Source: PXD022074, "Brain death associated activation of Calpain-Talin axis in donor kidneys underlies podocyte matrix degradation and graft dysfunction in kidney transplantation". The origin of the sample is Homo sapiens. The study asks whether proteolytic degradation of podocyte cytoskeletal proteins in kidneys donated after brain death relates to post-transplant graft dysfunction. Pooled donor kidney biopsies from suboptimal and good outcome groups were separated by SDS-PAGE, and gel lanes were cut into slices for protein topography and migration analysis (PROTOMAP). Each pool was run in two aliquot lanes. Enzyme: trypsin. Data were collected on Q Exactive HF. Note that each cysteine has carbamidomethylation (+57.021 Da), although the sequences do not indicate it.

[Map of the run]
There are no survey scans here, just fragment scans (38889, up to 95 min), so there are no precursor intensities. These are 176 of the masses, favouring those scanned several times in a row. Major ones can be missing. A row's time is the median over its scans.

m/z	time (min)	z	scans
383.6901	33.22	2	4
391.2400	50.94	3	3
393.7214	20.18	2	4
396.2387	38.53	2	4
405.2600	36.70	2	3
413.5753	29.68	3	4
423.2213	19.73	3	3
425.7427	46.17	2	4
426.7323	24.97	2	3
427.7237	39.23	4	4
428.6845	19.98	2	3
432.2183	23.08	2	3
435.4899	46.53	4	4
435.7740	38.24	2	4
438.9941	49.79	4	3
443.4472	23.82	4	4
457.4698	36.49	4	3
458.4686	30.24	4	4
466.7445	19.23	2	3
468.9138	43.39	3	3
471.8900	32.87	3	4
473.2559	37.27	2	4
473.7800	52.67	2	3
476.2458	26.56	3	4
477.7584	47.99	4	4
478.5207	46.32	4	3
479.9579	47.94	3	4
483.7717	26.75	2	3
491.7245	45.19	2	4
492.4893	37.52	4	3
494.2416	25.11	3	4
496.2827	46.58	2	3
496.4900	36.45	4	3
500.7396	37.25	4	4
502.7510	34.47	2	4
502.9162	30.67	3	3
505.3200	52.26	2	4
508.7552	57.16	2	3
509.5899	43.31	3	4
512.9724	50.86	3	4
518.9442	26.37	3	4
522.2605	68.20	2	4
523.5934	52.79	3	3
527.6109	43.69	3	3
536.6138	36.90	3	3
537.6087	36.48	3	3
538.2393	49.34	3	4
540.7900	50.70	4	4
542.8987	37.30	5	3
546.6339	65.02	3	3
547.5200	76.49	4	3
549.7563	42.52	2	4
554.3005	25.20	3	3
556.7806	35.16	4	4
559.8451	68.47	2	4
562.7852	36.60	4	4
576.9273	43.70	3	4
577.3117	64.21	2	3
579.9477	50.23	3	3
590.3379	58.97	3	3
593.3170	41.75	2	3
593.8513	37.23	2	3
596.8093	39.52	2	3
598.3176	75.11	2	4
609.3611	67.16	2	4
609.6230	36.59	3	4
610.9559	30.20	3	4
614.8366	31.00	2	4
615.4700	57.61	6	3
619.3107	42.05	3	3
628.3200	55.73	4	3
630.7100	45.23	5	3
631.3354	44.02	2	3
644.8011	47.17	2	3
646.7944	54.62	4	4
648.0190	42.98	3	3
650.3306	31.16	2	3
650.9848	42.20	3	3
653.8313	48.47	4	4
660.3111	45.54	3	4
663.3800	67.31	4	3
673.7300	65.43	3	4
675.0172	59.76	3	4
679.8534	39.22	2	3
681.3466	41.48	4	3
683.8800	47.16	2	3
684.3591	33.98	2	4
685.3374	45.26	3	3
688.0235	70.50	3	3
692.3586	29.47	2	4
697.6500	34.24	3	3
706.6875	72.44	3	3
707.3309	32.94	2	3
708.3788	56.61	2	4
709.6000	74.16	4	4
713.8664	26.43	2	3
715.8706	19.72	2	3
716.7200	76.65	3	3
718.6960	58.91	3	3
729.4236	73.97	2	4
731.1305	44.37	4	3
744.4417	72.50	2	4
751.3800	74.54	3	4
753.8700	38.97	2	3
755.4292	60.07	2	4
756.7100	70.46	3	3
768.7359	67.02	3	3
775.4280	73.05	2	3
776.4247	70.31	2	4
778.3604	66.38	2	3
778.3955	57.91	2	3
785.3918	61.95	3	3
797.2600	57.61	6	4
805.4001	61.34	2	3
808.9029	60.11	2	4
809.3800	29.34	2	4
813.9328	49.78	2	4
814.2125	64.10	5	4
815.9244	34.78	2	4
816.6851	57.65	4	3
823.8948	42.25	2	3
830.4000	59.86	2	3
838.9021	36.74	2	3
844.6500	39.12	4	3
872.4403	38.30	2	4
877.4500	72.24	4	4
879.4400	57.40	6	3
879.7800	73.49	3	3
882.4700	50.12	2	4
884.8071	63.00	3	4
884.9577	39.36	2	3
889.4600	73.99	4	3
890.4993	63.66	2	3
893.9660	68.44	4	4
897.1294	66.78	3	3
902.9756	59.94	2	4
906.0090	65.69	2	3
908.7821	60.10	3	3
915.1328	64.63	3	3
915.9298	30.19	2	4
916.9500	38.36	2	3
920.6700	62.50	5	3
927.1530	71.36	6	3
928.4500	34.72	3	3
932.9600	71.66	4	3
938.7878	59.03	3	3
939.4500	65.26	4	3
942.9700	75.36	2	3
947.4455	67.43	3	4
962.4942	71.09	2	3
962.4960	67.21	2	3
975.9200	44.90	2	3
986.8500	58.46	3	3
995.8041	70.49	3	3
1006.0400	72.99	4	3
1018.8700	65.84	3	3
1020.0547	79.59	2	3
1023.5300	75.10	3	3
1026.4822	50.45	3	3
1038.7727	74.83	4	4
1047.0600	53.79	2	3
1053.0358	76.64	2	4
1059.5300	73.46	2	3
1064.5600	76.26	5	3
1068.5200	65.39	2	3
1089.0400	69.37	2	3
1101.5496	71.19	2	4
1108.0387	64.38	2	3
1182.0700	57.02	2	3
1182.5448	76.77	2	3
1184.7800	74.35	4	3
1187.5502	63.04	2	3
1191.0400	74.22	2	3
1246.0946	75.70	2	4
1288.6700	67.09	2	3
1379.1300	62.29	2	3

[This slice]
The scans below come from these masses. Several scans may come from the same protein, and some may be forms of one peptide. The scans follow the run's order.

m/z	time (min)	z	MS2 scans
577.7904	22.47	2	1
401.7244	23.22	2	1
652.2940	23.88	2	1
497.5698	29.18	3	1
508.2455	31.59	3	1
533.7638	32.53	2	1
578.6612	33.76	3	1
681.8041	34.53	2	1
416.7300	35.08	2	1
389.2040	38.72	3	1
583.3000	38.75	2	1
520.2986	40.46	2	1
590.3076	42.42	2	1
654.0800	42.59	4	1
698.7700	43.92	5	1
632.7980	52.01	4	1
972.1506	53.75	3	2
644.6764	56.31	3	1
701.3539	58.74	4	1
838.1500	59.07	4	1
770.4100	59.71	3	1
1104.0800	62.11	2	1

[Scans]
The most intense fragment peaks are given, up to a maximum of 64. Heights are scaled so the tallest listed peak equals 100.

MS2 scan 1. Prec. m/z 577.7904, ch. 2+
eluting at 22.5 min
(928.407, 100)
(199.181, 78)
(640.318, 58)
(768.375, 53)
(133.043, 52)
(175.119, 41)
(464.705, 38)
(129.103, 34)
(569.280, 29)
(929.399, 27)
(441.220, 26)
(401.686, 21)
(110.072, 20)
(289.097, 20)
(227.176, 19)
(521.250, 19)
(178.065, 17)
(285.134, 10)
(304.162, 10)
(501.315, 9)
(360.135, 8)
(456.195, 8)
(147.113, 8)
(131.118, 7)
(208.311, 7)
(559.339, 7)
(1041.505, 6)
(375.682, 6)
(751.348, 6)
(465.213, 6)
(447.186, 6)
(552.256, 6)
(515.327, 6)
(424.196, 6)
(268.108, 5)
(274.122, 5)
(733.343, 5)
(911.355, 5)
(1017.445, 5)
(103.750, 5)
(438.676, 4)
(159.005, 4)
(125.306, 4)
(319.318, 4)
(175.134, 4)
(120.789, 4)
Ion assignments: y_1 at 175.119, y_2 at 304.162, y_3 at 441.220, y_4 at 569.280, y_5 at 640.318, y_6 at 768.375, y_7 at 928.407, y_7^2 at 464.705, y_8^2 at 521.250, b_2 at 227.176, y_3-NH3 at 424.196, y_4-NH3 at 552.256, y_6-NH3 at 751.348, y_6-H2O^2 at 375.682, y_7-NH3^2 at 456.195, a_2 at 199.181, internal LC at 274.122, internal CQ at 289.097, internal CQA at 360.135, imm H at 110.072, imm C(cam) at 133.043
Putative peptide: LLCQAQHER, 99%
Protein: Peroxisomal succinyl-coenzyme A thioesterase (ACOT4, Q8N9L9)

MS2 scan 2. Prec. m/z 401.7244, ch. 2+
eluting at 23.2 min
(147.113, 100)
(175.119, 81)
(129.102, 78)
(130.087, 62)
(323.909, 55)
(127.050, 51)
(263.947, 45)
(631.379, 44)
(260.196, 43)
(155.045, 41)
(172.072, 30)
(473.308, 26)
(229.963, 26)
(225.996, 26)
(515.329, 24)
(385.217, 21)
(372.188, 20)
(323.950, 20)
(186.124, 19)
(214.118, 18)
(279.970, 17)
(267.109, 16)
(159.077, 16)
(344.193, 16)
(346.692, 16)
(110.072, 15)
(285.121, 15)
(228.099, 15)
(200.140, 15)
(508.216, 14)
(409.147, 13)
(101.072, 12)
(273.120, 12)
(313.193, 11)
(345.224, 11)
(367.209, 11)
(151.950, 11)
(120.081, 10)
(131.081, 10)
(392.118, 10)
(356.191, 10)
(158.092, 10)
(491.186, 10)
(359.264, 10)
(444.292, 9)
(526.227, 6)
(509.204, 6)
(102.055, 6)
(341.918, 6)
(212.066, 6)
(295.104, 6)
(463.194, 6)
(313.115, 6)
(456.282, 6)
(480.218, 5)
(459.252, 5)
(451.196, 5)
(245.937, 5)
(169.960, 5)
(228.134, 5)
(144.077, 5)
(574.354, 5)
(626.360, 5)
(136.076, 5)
Ion assignments: y_1 at 147.113, y_2 at 260.196, y_3 at 359.264, y_4 at 473.308, y_5 at 574.354, y_6 at 631.379, b_2 at 172.072, y_1-H2O at 129.102, y_1-NH3 at 130.087, y_4-NH3 at 456.282, b_2-NH3 at 155.045, b_3-NH3 at 212.066, b_4-NH3 at 313.115, b_6-NH3 at 526.227, a_2 at 144.077, internal NGT at 273.120, internal GTNV at 372.188
Putative peptide: GNGTNVIK, 99%
Protein: Mitochondrial adenyl nucleotide antiporter SLC25A24 (SLC25A24, Q6NUK1)

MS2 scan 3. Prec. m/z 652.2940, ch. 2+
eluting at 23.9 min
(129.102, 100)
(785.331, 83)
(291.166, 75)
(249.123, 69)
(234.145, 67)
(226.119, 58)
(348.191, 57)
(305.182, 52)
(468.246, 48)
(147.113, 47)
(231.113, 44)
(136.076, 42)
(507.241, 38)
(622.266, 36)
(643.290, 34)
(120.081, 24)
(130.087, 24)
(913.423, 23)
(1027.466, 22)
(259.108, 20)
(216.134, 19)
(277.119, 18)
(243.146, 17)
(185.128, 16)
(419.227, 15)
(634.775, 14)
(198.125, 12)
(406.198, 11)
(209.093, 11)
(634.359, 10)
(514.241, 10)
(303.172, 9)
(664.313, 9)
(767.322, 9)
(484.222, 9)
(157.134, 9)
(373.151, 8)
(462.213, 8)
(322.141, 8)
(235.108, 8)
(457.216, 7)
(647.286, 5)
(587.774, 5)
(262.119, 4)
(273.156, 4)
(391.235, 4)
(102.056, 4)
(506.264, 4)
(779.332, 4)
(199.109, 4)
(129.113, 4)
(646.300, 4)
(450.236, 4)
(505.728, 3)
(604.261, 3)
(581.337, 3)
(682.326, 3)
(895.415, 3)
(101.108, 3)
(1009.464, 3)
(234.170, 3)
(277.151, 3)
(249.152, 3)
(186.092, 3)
Ion assignments: y_1 at 147.113, y_2 at 234.145, y_3 at 291.166, y_4 at 406.198, y_5 at 507.241, y_6 at 622.266, y_7 at 785.331, y_8 at 913.423, y_8^2 at 457.216, y_9 at 1027.466, y_9^2 at 514.241, y_10^2 at 587.774, b_2 at 277.119, b_5 at 682.326, y_1-H2O at 129.102, y_1-NH3 at 130.087, y_2-H2O at 216.134, y_3-H2O at 273.156, y_6-H2O at 604.261, y_7-H2O at 767.322, y_8-H2O at 895.415, y_9-H2O at 1009.464, y_9-NH3^2 at 505.728, b_2-H2O at 259.108, b_3-H2O at 373.151, b_5-H2O at 664.313, b_6-H2O at 779.332, a_1 at 102.056, a_2 at 249.123, prec-H2O^2 at 643.290, internal NK at 243.146, internal FN at 262.119, imm K at 101.108, imm F at 120.081, imm Y at 136.076
Putative peptide: EFNKYDTDGSK, 99%
Protein: Actin-related protein 3 (ACTR3, P61158)

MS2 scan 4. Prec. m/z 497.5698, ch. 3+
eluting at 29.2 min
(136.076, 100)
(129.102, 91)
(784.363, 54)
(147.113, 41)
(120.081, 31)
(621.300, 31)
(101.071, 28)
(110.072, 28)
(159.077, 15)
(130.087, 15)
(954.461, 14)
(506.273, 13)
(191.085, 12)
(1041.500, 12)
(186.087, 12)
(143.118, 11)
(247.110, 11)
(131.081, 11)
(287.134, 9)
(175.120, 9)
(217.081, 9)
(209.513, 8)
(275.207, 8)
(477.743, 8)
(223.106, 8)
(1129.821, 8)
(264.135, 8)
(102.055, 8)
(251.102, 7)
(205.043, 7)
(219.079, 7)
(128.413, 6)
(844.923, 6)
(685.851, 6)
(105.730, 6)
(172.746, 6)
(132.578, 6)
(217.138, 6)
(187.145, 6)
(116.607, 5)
Ion assignments: y_1 at 147.113, y_2 at 275.207, y_4 at 506.273, y_5 at 621.300, y_6 at 784.363, y_8 at 954.461, y_9 at 1041.500, b_2 at 159.077, b_3 at 287.134, y_1-H2O at 129.102, y_1-NH3 at 130.087, a_2 at 131.081, internal GQ at 186.087, internal YS-CO at 223.106, internal YS at 251.102, imm Q at 101.071, imm Y at 136.076
Putative peptide: TGQYSGIYDCAKK, 99%
Protein: Mitochondrial adenyl nucleotide antiporter SLC25A24 (SLC25A24, Q6NUK1)

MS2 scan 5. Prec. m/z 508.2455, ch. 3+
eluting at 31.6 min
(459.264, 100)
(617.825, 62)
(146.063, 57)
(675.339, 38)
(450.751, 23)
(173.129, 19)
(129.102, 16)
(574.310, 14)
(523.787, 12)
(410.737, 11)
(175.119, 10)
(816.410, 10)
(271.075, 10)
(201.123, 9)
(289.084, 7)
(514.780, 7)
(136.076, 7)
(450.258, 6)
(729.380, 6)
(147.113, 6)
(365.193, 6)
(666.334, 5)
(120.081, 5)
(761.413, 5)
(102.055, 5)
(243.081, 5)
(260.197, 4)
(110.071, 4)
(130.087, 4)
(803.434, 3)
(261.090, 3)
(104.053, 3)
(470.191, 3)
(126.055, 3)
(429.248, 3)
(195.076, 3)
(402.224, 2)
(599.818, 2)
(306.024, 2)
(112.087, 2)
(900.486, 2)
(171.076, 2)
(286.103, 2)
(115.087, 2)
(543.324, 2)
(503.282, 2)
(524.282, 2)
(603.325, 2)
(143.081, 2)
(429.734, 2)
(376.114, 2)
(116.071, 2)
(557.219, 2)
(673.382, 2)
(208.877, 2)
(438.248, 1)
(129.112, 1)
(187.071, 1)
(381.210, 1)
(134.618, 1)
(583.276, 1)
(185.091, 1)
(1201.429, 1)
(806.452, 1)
Ion assignments: nothing assigned
Putative peptide: unknown

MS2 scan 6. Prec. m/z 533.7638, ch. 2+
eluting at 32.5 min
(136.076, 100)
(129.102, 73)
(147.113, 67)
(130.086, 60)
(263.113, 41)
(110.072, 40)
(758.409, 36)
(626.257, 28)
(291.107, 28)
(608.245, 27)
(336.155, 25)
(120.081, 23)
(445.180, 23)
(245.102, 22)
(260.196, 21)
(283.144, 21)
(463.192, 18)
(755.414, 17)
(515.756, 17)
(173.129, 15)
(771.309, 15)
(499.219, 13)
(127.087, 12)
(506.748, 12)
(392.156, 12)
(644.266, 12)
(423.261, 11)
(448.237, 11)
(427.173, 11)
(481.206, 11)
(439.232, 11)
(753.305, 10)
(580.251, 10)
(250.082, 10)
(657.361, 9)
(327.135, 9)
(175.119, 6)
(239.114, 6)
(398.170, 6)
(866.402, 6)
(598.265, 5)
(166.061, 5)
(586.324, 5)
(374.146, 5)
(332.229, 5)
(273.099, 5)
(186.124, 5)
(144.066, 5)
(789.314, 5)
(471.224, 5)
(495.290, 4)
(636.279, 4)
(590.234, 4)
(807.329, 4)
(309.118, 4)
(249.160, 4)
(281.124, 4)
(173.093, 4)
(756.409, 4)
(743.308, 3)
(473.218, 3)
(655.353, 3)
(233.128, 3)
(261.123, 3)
Ion assignments: y_1 at 147.113, y_2 at 260.196, y_3 at 423.261, y_4 at 586.324, b_6 at 481.206, b_7 at 644.266, b_8 at 807.329, y_1-H2O at 129.102, y_1-NH3 at 130.086, b_6-H2O at 463.192, b_7-H2O at 626.257, b_8-H2O at 789.314, imm Y at 136.076
Putative peptide: GGPGPDYYLK, 90%
Protein: Inactive heparanase-2 (HPSE2, Q8WWQ2)

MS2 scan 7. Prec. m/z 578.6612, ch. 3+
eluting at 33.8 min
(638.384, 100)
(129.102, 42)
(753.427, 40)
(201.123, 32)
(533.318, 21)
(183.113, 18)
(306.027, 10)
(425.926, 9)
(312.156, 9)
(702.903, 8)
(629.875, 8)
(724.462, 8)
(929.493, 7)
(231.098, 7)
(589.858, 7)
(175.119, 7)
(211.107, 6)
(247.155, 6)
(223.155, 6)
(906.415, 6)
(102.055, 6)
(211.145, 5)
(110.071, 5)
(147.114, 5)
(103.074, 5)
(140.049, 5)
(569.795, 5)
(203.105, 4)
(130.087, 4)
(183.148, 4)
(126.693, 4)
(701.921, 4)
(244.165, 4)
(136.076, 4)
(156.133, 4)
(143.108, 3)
Ion assignments: y_1 at 175.119, y_6 at 724.462, y_9^2 at 533.318, y_10^2 at 589.858, y_11^2 at 638.384, y_12^2 at 702.903, y_13^2 at 753.427, y_11-NH3^2 at 629.875, b_2-H2O at 211.107, b_3-H2O at 312.156, a_1 at 102.055, a_2 at 201.123, internal PL-CO at 183.148, internal PL at 211.145, internal TE at 231.098
Putative peptide: EVTEPLNLNPAKRPR, 99%
Protein: N-acylneuraminate cytidylyltransferase (CMAS, Q8NFW8)

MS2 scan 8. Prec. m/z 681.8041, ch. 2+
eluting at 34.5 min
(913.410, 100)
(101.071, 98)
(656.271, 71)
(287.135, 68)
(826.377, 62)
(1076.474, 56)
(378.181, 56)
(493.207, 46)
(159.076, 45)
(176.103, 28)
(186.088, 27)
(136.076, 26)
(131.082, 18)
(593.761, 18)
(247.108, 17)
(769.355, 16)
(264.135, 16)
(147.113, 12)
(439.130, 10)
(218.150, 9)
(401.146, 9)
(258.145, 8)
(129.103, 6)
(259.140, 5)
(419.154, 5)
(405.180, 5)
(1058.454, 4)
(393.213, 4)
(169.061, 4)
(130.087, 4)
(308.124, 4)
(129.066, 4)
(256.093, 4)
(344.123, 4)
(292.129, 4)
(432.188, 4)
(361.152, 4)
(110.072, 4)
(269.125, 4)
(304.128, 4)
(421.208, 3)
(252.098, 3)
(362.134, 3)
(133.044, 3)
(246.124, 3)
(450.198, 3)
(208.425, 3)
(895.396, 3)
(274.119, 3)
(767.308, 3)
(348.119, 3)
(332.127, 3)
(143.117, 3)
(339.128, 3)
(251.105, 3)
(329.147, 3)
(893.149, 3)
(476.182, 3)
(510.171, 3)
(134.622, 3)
Against scan 4, this peptide measures about 128.09 Da lighter. Shared peaks include scan 4's b_2, b_3 and y_1. Moved by the same mass: that scan's y_4 to 378.181 (y_3 here), y_5 to 493.207 (y_4 here), y_6 to 656.271 (y_5 here), y_8 to 826.377 (y_7 here), y_9 to 913.410 (y_8 here).
Ion assignments: y_1 at 147.113, y_2 at 218.150, y_3 at 378.181, y_4 at 493.207, y_5 at 656.271, y_6 at 769.355, y_7 at 826.377, y_8 at 913.410, y_9 at 1076.474, b_2 at 159.076, b_3 at 287.135, b_4 at 450.198, y_1-H2O at 129.103, y_1-NH3 at 130.087, y_3-NH3 at 361.152, y_4-NH3 at 476.182, y_7-NH3^2 at 405.180, y_8-H2O at 895.396, y_9-H2O at 1058.454, y_10-H2O^2 at 593.761, b_3-H2O at 269.125, b_4-H2O at 432.188, a_2 at 131.082, a_3 at 259.140, internal GQ at 186.088, internal YS at 251.105, internal SGI at 258.145, internal QY-CO at 264.135, internal QY at 292.129, internal YSG at 308.124, internal YSGI at 421.208, internal YDC at 439.130, imm Q at 101.071, imm C(cam) at 133.044, imm Y at 136.076
Putative peptide: TGQYSGIYDCAK, 99%
Protein: Mitochondrial adenyl nucleotide antiporter SLC25A24 (SLC25A24, Q6NUK1)

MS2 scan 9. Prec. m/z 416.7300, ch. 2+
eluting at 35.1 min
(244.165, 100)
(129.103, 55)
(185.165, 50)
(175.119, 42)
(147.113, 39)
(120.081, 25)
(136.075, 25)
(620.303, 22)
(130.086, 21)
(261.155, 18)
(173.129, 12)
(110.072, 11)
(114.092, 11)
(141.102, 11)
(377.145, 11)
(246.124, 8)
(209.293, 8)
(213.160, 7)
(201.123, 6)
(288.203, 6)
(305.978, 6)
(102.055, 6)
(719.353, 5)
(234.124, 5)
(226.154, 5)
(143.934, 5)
Ion assignments: y_1 at 147.113, y_2 at 244.165, y_5 at 620.303, b_2 at 213.160, y_1-H2O at 129.103, y_1-NH3 at 130.086, y_2-H2O at 226.154, a_2 at 185.165, internal NFD at 377.145, imm F at 120.081
Putative peptide: IVNFDPK, 55%
Protein: Glycosyltransferase 8 domain-containing protein 1 (GLT8D1, Q68CQ7) (or a close relative), if the peptide is right

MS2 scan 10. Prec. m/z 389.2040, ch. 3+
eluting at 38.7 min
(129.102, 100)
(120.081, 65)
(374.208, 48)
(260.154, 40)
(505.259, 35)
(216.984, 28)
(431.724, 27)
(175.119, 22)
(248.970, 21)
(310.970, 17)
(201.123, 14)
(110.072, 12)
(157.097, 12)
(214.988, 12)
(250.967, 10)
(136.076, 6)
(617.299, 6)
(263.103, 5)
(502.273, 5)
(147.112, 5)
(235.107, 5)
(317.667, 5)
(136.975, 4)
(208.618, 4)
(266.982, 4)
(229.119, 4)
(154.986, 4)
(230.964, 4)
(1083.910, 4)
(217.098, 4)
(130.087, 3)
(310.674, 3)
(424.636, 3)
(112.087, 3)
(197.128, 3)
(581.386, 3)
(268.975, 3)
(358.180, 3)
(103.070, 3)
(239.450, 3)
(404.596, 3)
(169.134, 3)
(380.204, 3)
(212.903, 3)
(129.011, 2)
Ion assignments: y_1 at 175.119, y_4^2 at 260.154, y_5^2 at 317.667, y_6^2 at 374.208, y_7^2 at 431.724, y_8^2 at 505.259, b_2 at 157.097, y_4-NH3 at 502.273, y_5-NH3 at 617.299, a_2 at 129.102, internal DL-CO at 201.123, internal DL at 229.119, internal FD-CO at 235.107, internal FD at 263.103, imm R-NH3 at 112.087, imm F at 120.081
Putative peptide: GVFDLDSTRR, 99%
Protein: Probable imidazolonepropionase (AMDHD1, Q96NU7)

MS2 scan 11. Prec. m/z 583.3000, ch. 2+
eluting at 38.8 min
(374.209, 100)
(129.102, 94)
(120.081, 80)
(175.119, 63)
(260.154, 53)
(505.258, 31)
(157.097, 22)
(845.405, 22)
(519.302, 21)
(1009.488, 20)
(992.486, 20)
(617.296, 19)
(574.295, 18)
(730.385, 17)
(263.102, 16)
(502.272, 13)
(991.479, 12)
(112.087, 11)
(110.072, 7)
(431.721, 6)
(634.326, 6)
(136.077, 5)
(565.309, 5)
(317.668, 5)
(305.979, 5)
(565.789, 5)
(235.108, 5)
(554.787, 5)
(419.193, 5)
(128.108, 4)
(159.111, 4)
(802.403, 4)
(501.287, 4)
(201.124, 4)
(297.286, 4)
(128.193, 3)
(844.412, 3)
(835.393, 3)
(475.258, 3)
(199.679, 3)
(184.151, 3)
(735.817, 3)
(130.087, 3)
Same neutral mass as scan 10, at another charge and at about the same time. The peaks in common include that scan's b_2, y_1, y_5^2, y_6^2, y_7^2 and y_8^2.
Ion assignments: y_1 at 175.119, y_4 at 519.302, y_5 at 634.326, y_5^2 at 317.668, y_6^2 at 374.209, y_7^2 at 431.721, y_8 at 1009.488, y_8^2 at 505.258, y_9^2 at 554.787, b_2 at 157.097, b_4 at 419.193, b_8 at 835.393, b_9 at 991.479, y_4-H2O at 501.287, y_4-NH3 at 502.272, y_5-NH3 at 617.296, y_6-NH3 at 730.385, y_7-H2O at 844.412, y_7-NH3 at 845.405, y_8-NH3 at 992.486, a_2 at 129.102, prec-H2O^2 at 574.295, internal FD-CO at 235.108, internal FD at 263.102, internal VFDL at 475.258, imm R-NH3 at 112.087, imm F at 120.081
Putative peptide: GVFDLDSTRR, 99%
Protein: Probable imidazolonepropionase (AMDHD1, Q96NU7)

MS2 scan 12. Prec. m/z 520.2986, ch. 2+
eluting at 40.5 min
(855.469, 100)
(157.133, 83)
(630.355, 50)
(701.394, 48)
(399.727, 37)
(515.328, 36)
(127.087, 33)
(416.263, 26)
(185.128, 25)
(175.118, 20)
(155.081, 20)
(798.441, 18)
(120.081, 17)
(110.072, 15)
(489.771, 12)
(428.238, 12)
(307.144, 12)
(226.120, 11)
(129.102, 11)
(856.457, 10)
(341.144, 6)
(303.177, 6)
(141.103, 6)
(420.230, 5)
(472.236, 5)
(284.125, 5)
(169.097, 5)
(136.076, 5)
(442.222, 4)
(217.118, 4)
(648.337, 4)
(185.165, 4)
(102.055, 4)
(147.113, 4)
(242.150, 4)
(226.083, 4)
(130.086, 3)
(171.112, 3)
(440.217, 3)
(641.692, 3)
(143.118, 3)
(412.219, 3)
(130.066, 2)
Ion assignments: y_1 at 175.118, y_2 at 303.177, y_3 at 416.263, y_4 at 515.328, y_5 at 630.355, y_6 at 701.394, y_7 at 798.441, y_7^2 at 399.727, y_8 at 855.469, y_8^2 at 428.238, b_2 at 185.128, b_3 at 242.150, a_2 at 157.133, internal GP-CO at 127.087, internal PA-CO at 141.103, internal IG-CO at 143.118, internal GP at 155.081, internal PA at 169.097, internal IG at 171.112, internal GPA at 226.120, internal PAD at 284.125, internal GPAD at 341.144
Putative peptide: AIGPADVIQR, 99%
Protein: Probable imidazolonepropionase (AMDHD1, Q96NU7)

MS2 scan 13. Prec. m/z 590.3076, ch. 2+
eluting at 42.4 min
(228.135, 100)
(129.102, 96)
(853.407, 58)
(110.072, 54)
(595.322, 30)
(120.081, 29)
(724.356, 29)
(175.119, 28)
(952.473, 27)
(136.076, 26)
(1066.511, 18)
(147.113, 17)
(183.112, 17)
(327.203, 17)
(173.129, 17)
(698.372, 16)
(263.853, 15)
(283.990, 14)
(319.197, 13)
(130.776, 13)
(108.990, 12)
Ion assignments: y_1 at 175.119, y_5 at 595.322, y_6 at 724.356, y_7 at 853.407, y_8 at 952.473, y_9 at 1066.511, b_2 at 228.135, b_3 at 327.203, imm Y at 136.076
Putative peptide: LNVEEGLYSR, 90%
Protein: Glycosyltransferase 8 domain-containing protein 1 (GLT8D1, Q68CQ7)

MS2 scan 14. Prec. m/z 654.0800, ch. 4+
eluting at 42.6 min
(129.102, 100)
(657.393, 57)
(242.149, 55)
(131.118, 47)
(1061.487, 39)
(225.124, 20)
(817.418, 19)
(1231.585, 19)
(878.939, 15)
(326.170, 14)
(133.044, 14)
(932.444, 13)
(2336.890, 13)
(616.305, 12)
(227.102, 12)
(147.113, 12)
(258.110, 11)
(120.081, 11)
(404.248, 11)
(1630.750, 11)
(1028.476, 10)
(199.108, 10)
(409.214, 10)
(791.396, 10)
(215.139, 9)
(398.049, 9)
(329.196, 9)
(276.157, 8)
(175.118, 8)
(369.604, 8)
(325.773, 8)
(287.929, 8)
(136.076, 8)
Ion assignments: y_1 at 147.113, y_2 at 276.157, y_3 at 404.248, y_6 at 657.393, y_6^2 at 329.196, y_7 at 817.418, y_7^2 at 409.214, y_8 at 932.444, y_9 at 1061.487, y_11 at 1231.585, y_11^2 at 616.305, y_16^2 at 878.939, y_22^3 at 791.396, b_2 at 242.149, y_1-H2O at 129.102, b_2-NH3 at 225.124, internal PE-CO at 199.108, internal PE at 227.102, internal PEV at 326.170, imm C(cam) at 133.044
Putative peptide: LQGDSEVKPEVSLGLEDCPGVKEK, 90%
Protein: Armadillo repeat-containing X-linked protein 1 (ARMCX1, Q9P291)

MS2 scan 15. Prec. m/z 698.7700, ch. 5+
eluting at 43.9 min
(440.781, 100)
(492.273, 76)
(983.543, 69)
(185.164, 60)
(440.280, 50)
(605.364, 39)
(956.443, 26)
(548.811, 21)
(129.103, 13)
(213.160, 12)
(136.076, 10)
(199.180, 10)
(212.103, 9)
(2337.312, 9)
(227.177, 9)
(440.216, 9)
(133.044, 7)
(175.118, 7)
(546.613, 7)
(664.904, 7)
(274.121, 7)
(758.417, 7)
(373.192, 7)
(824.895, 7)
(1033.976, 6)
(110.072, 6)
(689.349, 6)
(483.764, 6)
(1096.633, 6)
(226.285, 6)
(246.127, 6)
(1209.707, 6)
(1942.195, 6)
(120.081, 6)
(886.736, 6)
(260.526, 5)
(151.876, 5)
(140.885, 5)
Ion assignments: y_1 at 175.118, y_8 at 983.543, y_8^2 at 492.273, y_9 at 1096.633, y_9^2 at 548.811, y_10 at 1209.707, y_10^2 at 605.364, b_2 at 213.160, y_8-NH3^2 at 483.764, a_2 at 185.164, internal IL-CO at 199.180, internal IL at 227.177, imm H at 110.072, imm F at 120.081, imm Y at 136.076
Putative peptide: VLNSYWVGEDSTYKFFEVILIDPFHKAIR at M+3, 45%; or VLN[Deamidated]SYWVGEDSTYKFFEVILIDPFHKAIR at M+2, 10%
The 1 Da shift has two readings: isotope or deamidation.
Protein: Large ribosomal subunit protein eL15 (RPL15, P61313), if the peptide is right

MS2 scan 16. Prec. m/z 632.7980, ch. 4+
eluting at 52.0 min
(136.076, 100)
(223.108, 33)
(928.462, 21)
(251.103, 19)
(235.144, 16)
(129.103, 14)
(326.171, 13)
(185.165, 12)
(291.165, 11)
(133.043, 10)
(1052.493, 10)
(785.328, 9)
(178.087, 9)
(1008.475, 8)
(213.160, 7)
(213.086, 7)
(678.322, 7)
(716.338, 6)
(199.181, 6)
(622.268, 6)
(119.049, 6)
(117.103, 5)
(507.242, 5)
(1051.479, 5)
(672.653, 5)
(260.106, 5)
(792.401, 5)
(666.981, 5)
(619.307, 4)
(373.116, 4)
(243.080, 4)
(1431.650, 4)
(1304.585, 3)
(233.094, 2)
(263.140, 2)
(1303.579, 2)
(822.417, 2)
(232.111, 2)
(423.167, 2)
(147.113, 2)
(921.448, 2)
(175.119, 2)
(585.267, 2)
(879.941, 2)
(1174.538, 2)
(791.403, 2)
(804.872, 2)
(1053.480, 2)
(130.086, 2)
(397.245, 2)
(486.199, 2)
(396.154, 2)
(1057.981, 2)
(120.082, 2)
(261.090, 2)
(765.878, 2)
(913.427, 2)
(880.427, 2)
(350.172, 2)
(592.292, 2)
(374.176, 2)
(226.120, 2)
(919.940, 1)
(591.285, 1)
Compared with scan 3, this peptide measures about 1224.59 Da heavier. Shared peaks include scan 3's y_1, y_3, y_5, y_6, y_7 and y_8.
Ion assignments: y_1 at 147.113, y_3 at 291.165, y_5 at 507.242, y_6 at 622.268, y_7 at 785.328, y_8 at 913.427, y_10 at 1174.538, y_11 at 1303.579, y_12^2 at 716.338, y_13^2 at 765.878, y_14^2 at 822.417, y_15^2 at 879.941, y_16^2 at 928.462, y_16^3 at 619.307, y_17^2 at 1008.475, y_17^3 at 672.653, b_2 at 251.103, y_1-H2O at 129.103, y_1-NH3 at 130.086, y_16-NH3^2 at 919.940, b_2-H2O at 233.094, b_3-H2O at 396.154, b_17-NH3^2 at 1053.480, a_2 at 223.108, internal LV-CO at 185.165, internal PD at 213.086, internal LV at 213.160, internal VC-CO at 232.111, internal YV-CO at 235.144, internal VC at 260.106, internal YV at 263.140, internal PDL at 326.171, internal SYV at 350.172, internal CPD at 373.116, internal YVC at 423.167, internal CPDL at 486.199, imm F at 120.082, imm C(cam) at 133.043, imm Y at 136.076, y_11 M+1 at 1304.585
Putative peptide: YSYVCPDLVKEFNKYDTDGSK, 99%
Protein: Actin-related protein 3 (ACTR3, P61158)

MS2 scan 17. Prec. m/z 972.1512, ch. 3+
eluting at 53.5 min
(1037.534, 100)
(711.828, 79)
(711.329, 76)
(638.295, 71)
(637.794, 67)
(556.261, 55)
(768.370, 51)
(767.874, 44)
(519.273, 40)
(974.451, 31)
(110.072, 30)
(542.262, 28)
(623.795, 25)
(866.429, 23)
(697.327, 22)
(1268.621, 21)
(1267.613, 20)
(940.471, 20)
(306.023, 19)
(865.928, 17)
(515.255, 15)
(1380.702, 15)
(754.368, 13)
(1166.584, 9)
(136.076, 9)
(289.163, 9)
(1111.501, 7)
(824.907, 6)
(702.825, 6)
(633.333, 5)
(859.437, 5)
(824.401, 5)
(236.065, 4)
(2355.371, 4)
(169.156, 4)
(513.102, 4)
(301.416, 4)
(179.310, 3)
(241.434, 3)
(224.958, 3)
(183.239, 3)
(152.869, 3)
Ion assignments: y_2 at 289.163, y_4 at 515.255, y_8 at 940.471, y_9 at 1037.534, y_9^2 at 519.273, y_10 at 1166.584, y_11 at 1267.613, y_12 at 1380.702, b_5 at 633.333, b_7 at 859.437, b_8 at 974.451, b_9 at 1111.501, b_9^2 at 556.261, b_10^2 at 637.794, b_11^2 at 711.329, b_12^2 at 767.874, b_13^2 at 824.401, b_11-NH3^2 at 702.825, b_14-H2O^2 at 865.928, b_14-NH3^2 at 866.429, imm H at 110.072, imm Y at 136.076, b_10^2 M+1 at 638.295, b_11^2 M+1 at 711.828, b_12^2 M+1 at 768.370, b_13^2 M+1 at 824.907, y_11 M+1 at 1268.621
Putative peptide: YLRAEPEDHYFLLTEPPLNTPENR, 99%
Protein: Actin-related protein 3 (ACTR3, P61158)

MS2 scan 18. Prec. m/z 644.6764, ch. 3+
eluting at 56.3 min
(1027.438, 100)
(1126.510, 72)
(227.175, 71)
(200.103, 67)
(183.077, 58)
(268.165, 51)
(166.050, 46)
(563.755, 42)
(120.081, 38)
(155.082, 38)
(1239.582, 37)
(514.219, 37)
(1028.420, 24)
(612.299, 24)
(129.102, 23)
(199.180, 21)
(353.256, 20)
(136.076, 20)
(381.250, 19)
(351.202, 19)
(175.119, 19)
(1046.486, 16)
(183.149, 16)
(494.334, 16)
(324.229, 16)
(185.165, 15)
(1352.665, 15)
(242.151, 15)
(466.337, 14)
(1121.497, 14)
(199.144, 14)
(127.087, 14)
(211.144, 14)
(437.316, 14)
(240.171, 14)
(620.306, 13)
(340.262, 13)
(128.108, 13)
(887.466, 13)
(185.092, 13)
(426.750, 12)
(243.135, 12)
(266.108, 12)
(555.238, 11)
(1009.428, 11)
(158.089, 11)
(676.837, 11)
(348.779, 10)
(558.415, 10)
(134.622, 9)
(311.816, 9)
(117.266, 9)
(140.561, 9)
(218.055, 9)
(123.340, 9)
Ion assignments: y_1 at 175.119, y_4 at 612.299, y_8 at 1027.438, y_8^2 at 514.219, y_9 at 1126.510, y_9^2 at 563.755, y_10 at 1239.582, y_10^2 at 620.306, y_11 at 1352.665, y_11^2 at 676.837, b_2 at 200.103, y_8-H2O at 1009.428, y_9-NH3^2 at 555.238, b_2-NH3 at 183.077, internal GP-CO at 127.087, internal GP at 155.082, internal PI-CO at 183.149, internal IL-CO at 199.180, internal PI at 211.144, internal IL at 227.175, internal GPI at 268.165, internal PIL at 324.229, internal ILL at 340.262, internal GPIL at 381.250
Putative peptide: AQGPILLIVGQDDHNWR, 90%
Protein: Peroxisomal succinyl-coenzyme A thioesterase (ACOT4, Q8N9L9)

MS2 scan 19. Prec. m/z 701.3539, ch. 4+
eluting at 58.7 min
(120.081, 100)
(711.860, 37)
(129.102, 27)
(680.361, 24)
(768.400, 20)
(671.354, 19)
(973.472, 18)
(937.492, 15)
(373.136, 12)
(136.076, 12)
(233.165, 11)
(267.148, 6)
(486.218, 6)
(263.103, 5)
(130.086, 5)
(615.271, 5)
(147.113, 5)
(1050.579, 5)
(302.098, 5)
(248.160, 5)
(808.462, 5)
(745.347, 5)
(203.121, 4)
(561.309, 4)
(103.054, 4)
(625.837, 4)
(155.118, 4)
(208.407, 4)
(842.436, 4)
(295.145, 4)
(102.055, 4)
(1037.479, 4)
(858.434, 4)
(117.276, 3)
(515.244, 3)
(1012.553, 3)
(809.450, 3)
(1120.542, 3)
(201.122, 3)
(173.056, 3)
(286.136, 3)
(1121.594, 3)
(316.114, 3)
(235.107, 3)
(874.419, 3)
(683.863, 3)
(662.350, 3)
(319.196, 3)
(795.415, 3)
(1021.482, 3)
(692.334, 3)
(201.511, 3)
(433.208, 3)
Ion assignments: y_1 at 147.113, y_2 at 248.160, y_3 at 319.196, y_6 at 680.361, y_7 at 808.462, y_8 at 937.492, y_9 at 1050.579, y_10^2 at 561.309, y_11^2 at 625.837, y_13^2 at 711.860, y_14^2 at 768.400, b_7 at 745.347, b_8 at 858.434, b_9 at 973.472, b_10 at 1120.542, y_1-H2O at 129.102, y_1-NH3 at 130.086, y_6-H2O at 662.350, a_2 at 203.121, internal GD at 173.056, internal YA at 235.107, internal DF at 263.103, internal FF-CO at 267.148, internal FF at 295.145, internal GDE at 302.098, internal DEA at 316.114, internal GDEA at 373.136, internal FIGD at 433.208, imm E at 102.055, imm F at 120.081, imm Y at 136.076
Putative peptide: VMKGVDDLDFFIGDEAIEKPTYATK, 99%
Protein: Actin-related protein 3 (ACTR3, P61158)

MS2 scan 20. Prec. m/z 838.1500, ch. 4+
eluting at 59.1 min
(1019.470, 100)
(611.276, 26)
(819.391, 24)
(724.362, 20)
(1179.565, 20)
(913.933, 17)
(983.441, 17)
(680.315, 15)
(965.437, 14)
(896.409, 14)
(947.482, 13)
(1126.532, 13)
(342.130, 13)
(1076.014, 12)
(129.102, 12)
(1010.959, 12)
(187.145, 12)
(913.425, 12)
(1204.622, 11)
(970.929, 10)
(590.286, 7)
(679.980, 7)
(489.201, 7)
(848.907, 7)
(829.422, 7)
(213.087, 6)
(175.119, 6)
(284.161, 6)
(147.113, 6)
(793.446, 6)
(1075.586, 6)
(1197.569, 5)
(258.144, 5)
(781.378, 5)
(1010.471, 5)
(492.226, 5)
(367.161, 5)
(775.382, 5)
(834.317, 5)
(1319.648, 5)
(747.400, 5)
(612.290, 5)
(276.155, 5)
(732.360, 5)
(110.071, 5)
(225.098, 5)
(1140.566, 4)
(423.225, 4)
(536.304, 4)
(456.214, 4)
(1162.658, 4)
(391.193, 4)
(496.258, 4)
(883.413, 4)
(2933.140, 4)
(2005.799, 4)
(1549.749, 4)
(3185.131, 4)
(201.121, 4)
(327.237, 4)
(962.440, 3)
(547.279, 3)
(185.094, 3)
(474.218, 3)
Ion assignments: y_1 at 175.119, y_3 at 547.279, y_5 at 732.360, y_6 at 819.391, y_7 at 947.482, y_8 at 1075.586, y_9 at 1204.622, y_10 at 1319.648, y_12 at 1549.749, y_12^2 at 775.382, y_13^2 at 848.907, y_14^2 at 913.425, y_15^2 at 970.929, y_16^2 at 1019.470, y_16^3 at 679.980, y_17^2 at 1076.014, y_18^2 at 1126.532, b_2 at 225.098, b_5 at 496.258, b_6 at 611.276, b_7 at 724.362, b_8 at 781.378, b_8^2 at 391.193, b_9 at 896.409, b_10 at 983.441, b_10^2 at 492.226, b_12 at 1197.569, y_15-NH3^2 at 962.440, y_16-H2O^2 at 1010.471, y_16-NH3^2 at 1010.959, b_10-H2O at 965.437, b_12-H2O at 1179.565, b_12-H2O^2 at 590.286, internal PD-CO at 185.094, internal SL at 201.121, internal PD at 213.087, internal EK at 258.144, internal PDE at 342.130, internal PDEF at 489.201, imm H at 110.071, y_16^3 M+1 at 680.315, y_14^2 M+1 at 913.933
Putative peptide: HSTGIDIGDSLTIPDEFTEDEKKSGQWWR at M+2, 99%
Protein: Mitochondrial adenyl nucleotide antiporter SLC25A24 (SLC25A24, Q6NUK1)

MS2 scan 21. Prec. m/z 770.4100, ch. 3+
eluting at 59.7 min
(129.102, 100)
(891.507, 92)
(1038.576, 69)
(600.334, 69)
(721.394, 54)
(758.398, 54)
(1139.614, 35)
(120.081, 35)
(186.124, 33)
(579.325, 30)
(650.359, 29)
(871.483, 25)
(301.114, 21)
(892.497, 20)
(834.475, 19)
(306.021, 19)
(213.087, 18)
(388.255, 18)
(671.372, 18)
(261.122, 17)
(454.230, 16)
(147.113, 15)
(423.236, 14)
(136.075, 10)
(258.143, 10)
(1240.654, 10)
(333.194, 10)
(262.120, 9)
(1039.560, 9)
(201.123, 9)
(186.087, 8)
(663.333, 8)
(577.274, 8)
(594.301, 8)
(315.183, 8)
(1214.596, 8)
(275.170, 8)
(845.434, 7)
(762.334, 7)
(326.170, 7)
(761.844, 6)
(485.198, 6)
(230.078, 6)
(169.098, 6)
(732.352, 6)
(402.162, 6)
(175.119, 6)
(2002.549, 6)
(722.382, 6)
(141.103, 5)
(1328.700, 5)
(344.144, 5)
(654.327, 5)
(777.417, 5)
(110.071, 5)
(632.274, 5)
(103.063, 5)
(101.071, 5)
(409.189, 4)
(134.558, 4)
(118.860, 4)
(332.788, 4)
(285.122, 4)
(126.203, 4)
Ion assignments: y_1 at 147.113, y_2 at 275.170, y_3 at 388.255, y_5 at 600.334, y_6 at 671.372, y_7 at 758.398, y_8 at 871.483, b_2 at 186.124, b_3 at 333.194, b_5 at 594.301, b_11^2 at 663.333, y_1-H2O at 129.102, y_2-NH3 at 258.143, b_2-NH3 at 169.098, b_3-H2O at 315.183, b_5-NH3 at 577.274, b_11-H2O^2 at 654.327, internal PDL at 326.170, internal IDD at 344.144, internal FNF at 409.189, internal PDLQ at 454.230, internal PYKIDD at 732.352, imm Q at 101.071, imm F at 120.081, imm Y at 136.075
Putative peptide: GKFNFPYKIDDILSAPDLQK, 99%
Protein: Armadillo repeat-containing X-linked protein 1 (ARMCX1, Q9P291)

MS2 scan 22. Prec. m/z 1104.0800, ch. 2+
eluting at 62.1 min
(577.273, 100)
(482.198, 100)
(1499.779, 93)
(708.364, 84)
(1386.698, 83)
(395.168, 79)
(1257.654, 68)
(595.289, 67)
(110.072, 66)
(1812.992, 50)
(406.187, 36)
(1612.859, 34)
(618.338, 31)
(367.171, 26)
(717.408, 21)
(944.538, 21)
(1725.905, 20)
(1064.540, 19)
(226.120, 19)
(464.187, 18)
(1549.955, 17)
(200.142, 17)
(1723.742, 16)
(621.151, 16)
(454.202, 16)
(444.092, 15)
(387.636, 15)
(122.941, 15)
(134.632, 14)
Ion assignments: y_3 at 406.187, y_5 at 618.338, y_6 at 717.408, y_8 at 944.538, y_11 at 1257.654, y_12 at 1386.698, y_13 at 1499.779, y_14 at 1612.859, y_16 at 1812.992, b_4 at 395.168, b_5 at 482.198, b_6 at 595.289, b_7 at 708.364, b_10 at 1064.540, b_5-H2O at 464.187, b_6-H2O at 577.273, a_4 at 367.171, a_5 at 454.202, imm H at 110.072
Putative peptide: [Acetyl]-ASGHSLLLENAQQVVLVCAR, 99%
Protein: Probable imidazolonepropionase (AMDHD1, Q96NU7)

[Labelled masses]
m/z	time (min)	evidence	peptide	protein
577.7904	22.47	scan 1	LLCQAQHER	ACOT4
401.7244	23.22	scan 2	GNGTNVIK	SLC25A24
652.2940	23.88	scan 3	EFNKYDTDGSK	ACTR3
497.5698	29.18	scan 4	TGQYSGIYDCAKK	SLC25A24
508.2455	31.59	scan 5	unknown	-
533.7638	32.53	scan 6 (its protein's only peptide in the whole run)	GGPGPDYYLK	HPSE2 (rests on one peptide)
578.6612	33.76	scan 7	EVTEPLNLNPAKRPR	CMAS
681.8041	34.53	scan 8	TGQYSGIYDCAK	SLC25A24
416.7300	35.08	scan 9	IVNFDPK (uncertain)	GLT8D1 (or a close relative), if the peptide is right
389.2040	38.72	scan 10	GVFDLDSTRR	AMDHD1
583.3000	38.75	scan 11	GVFDLDSTRR	AMDHD1
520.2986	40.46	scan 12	AIGPADVIQR	AMDHD1
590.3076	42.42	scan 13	LNVEEGLYSR	GLT8D1
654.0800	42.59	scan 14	LQGDSEVKPEVSLGLEDCPGVKEK	ARMCX1
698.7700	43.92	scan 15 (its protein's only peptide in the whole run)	VLNSYWVGEDSTYKFFEVILIDPFHKAIR at M+3 (only a guess)	RPL15, if the peptide is right (rests on one peptide)
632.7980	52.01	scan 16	YSYVCPDLVKEFNKYDTDGSK	ACTR3
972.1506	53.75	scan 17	YLRAEPEDHYFLLTEPPLNTPENR	ACTR3
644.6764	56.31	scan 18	AQGPILLIVGQDDHNWR	ACOT4
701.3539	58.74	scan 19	VMKGVDDLDFFIGDEAIEKPTYATK	ACTR3
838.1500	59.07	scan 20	HSTGIDIGDSLTIPDEFTEDEKKSGQWWR at M+2	SLC25A24
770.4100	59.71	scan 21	GKFNFPYKIDDILSAPDLQK	ARMCX1
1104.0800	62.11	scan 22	[Acetyl]-ASGHSLLLENAQQVVLVCAR	AMDHD1

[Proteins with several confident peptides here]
- Scans 1 and 18: 2 peptides of Peroxisomal succinyl-coenzyme A thioesterase (ACOT4, Q8N9L9). These scans cover residues 119-127 and 314-330 of its 421 residues.
- Scans 2, 4, 8 and 20: 4 peptides of Mitochondrial adenyl nucleotide antiporter SLC25A24 (SLC25A24, Q6NUK1). These scans cover residues 168-196, 253-260 and 321-333 of its 477 residues.
- Scans 3, 16, 17 and 19: 4 peptides of Actin-related protein 3 (ACTR3, P61158). These scans cover residues 51-75, 100-123 and 231-251 of its 418 residues.
- Scans 10, 11, 12 and 22: 3 peptides of Probable imidazolonepropionase (AMDHD1, Q96NU7). These scans cover residues 2-21, 52-61 and 236-245 of its 426 residues.
- Scans 14 and 21: 2 peptides of Armadillo repeat-containing X-linked protein 1 (ARMCX1, Q9P291). These scans cover residues 70-93 and 190-209 of its 453 residues.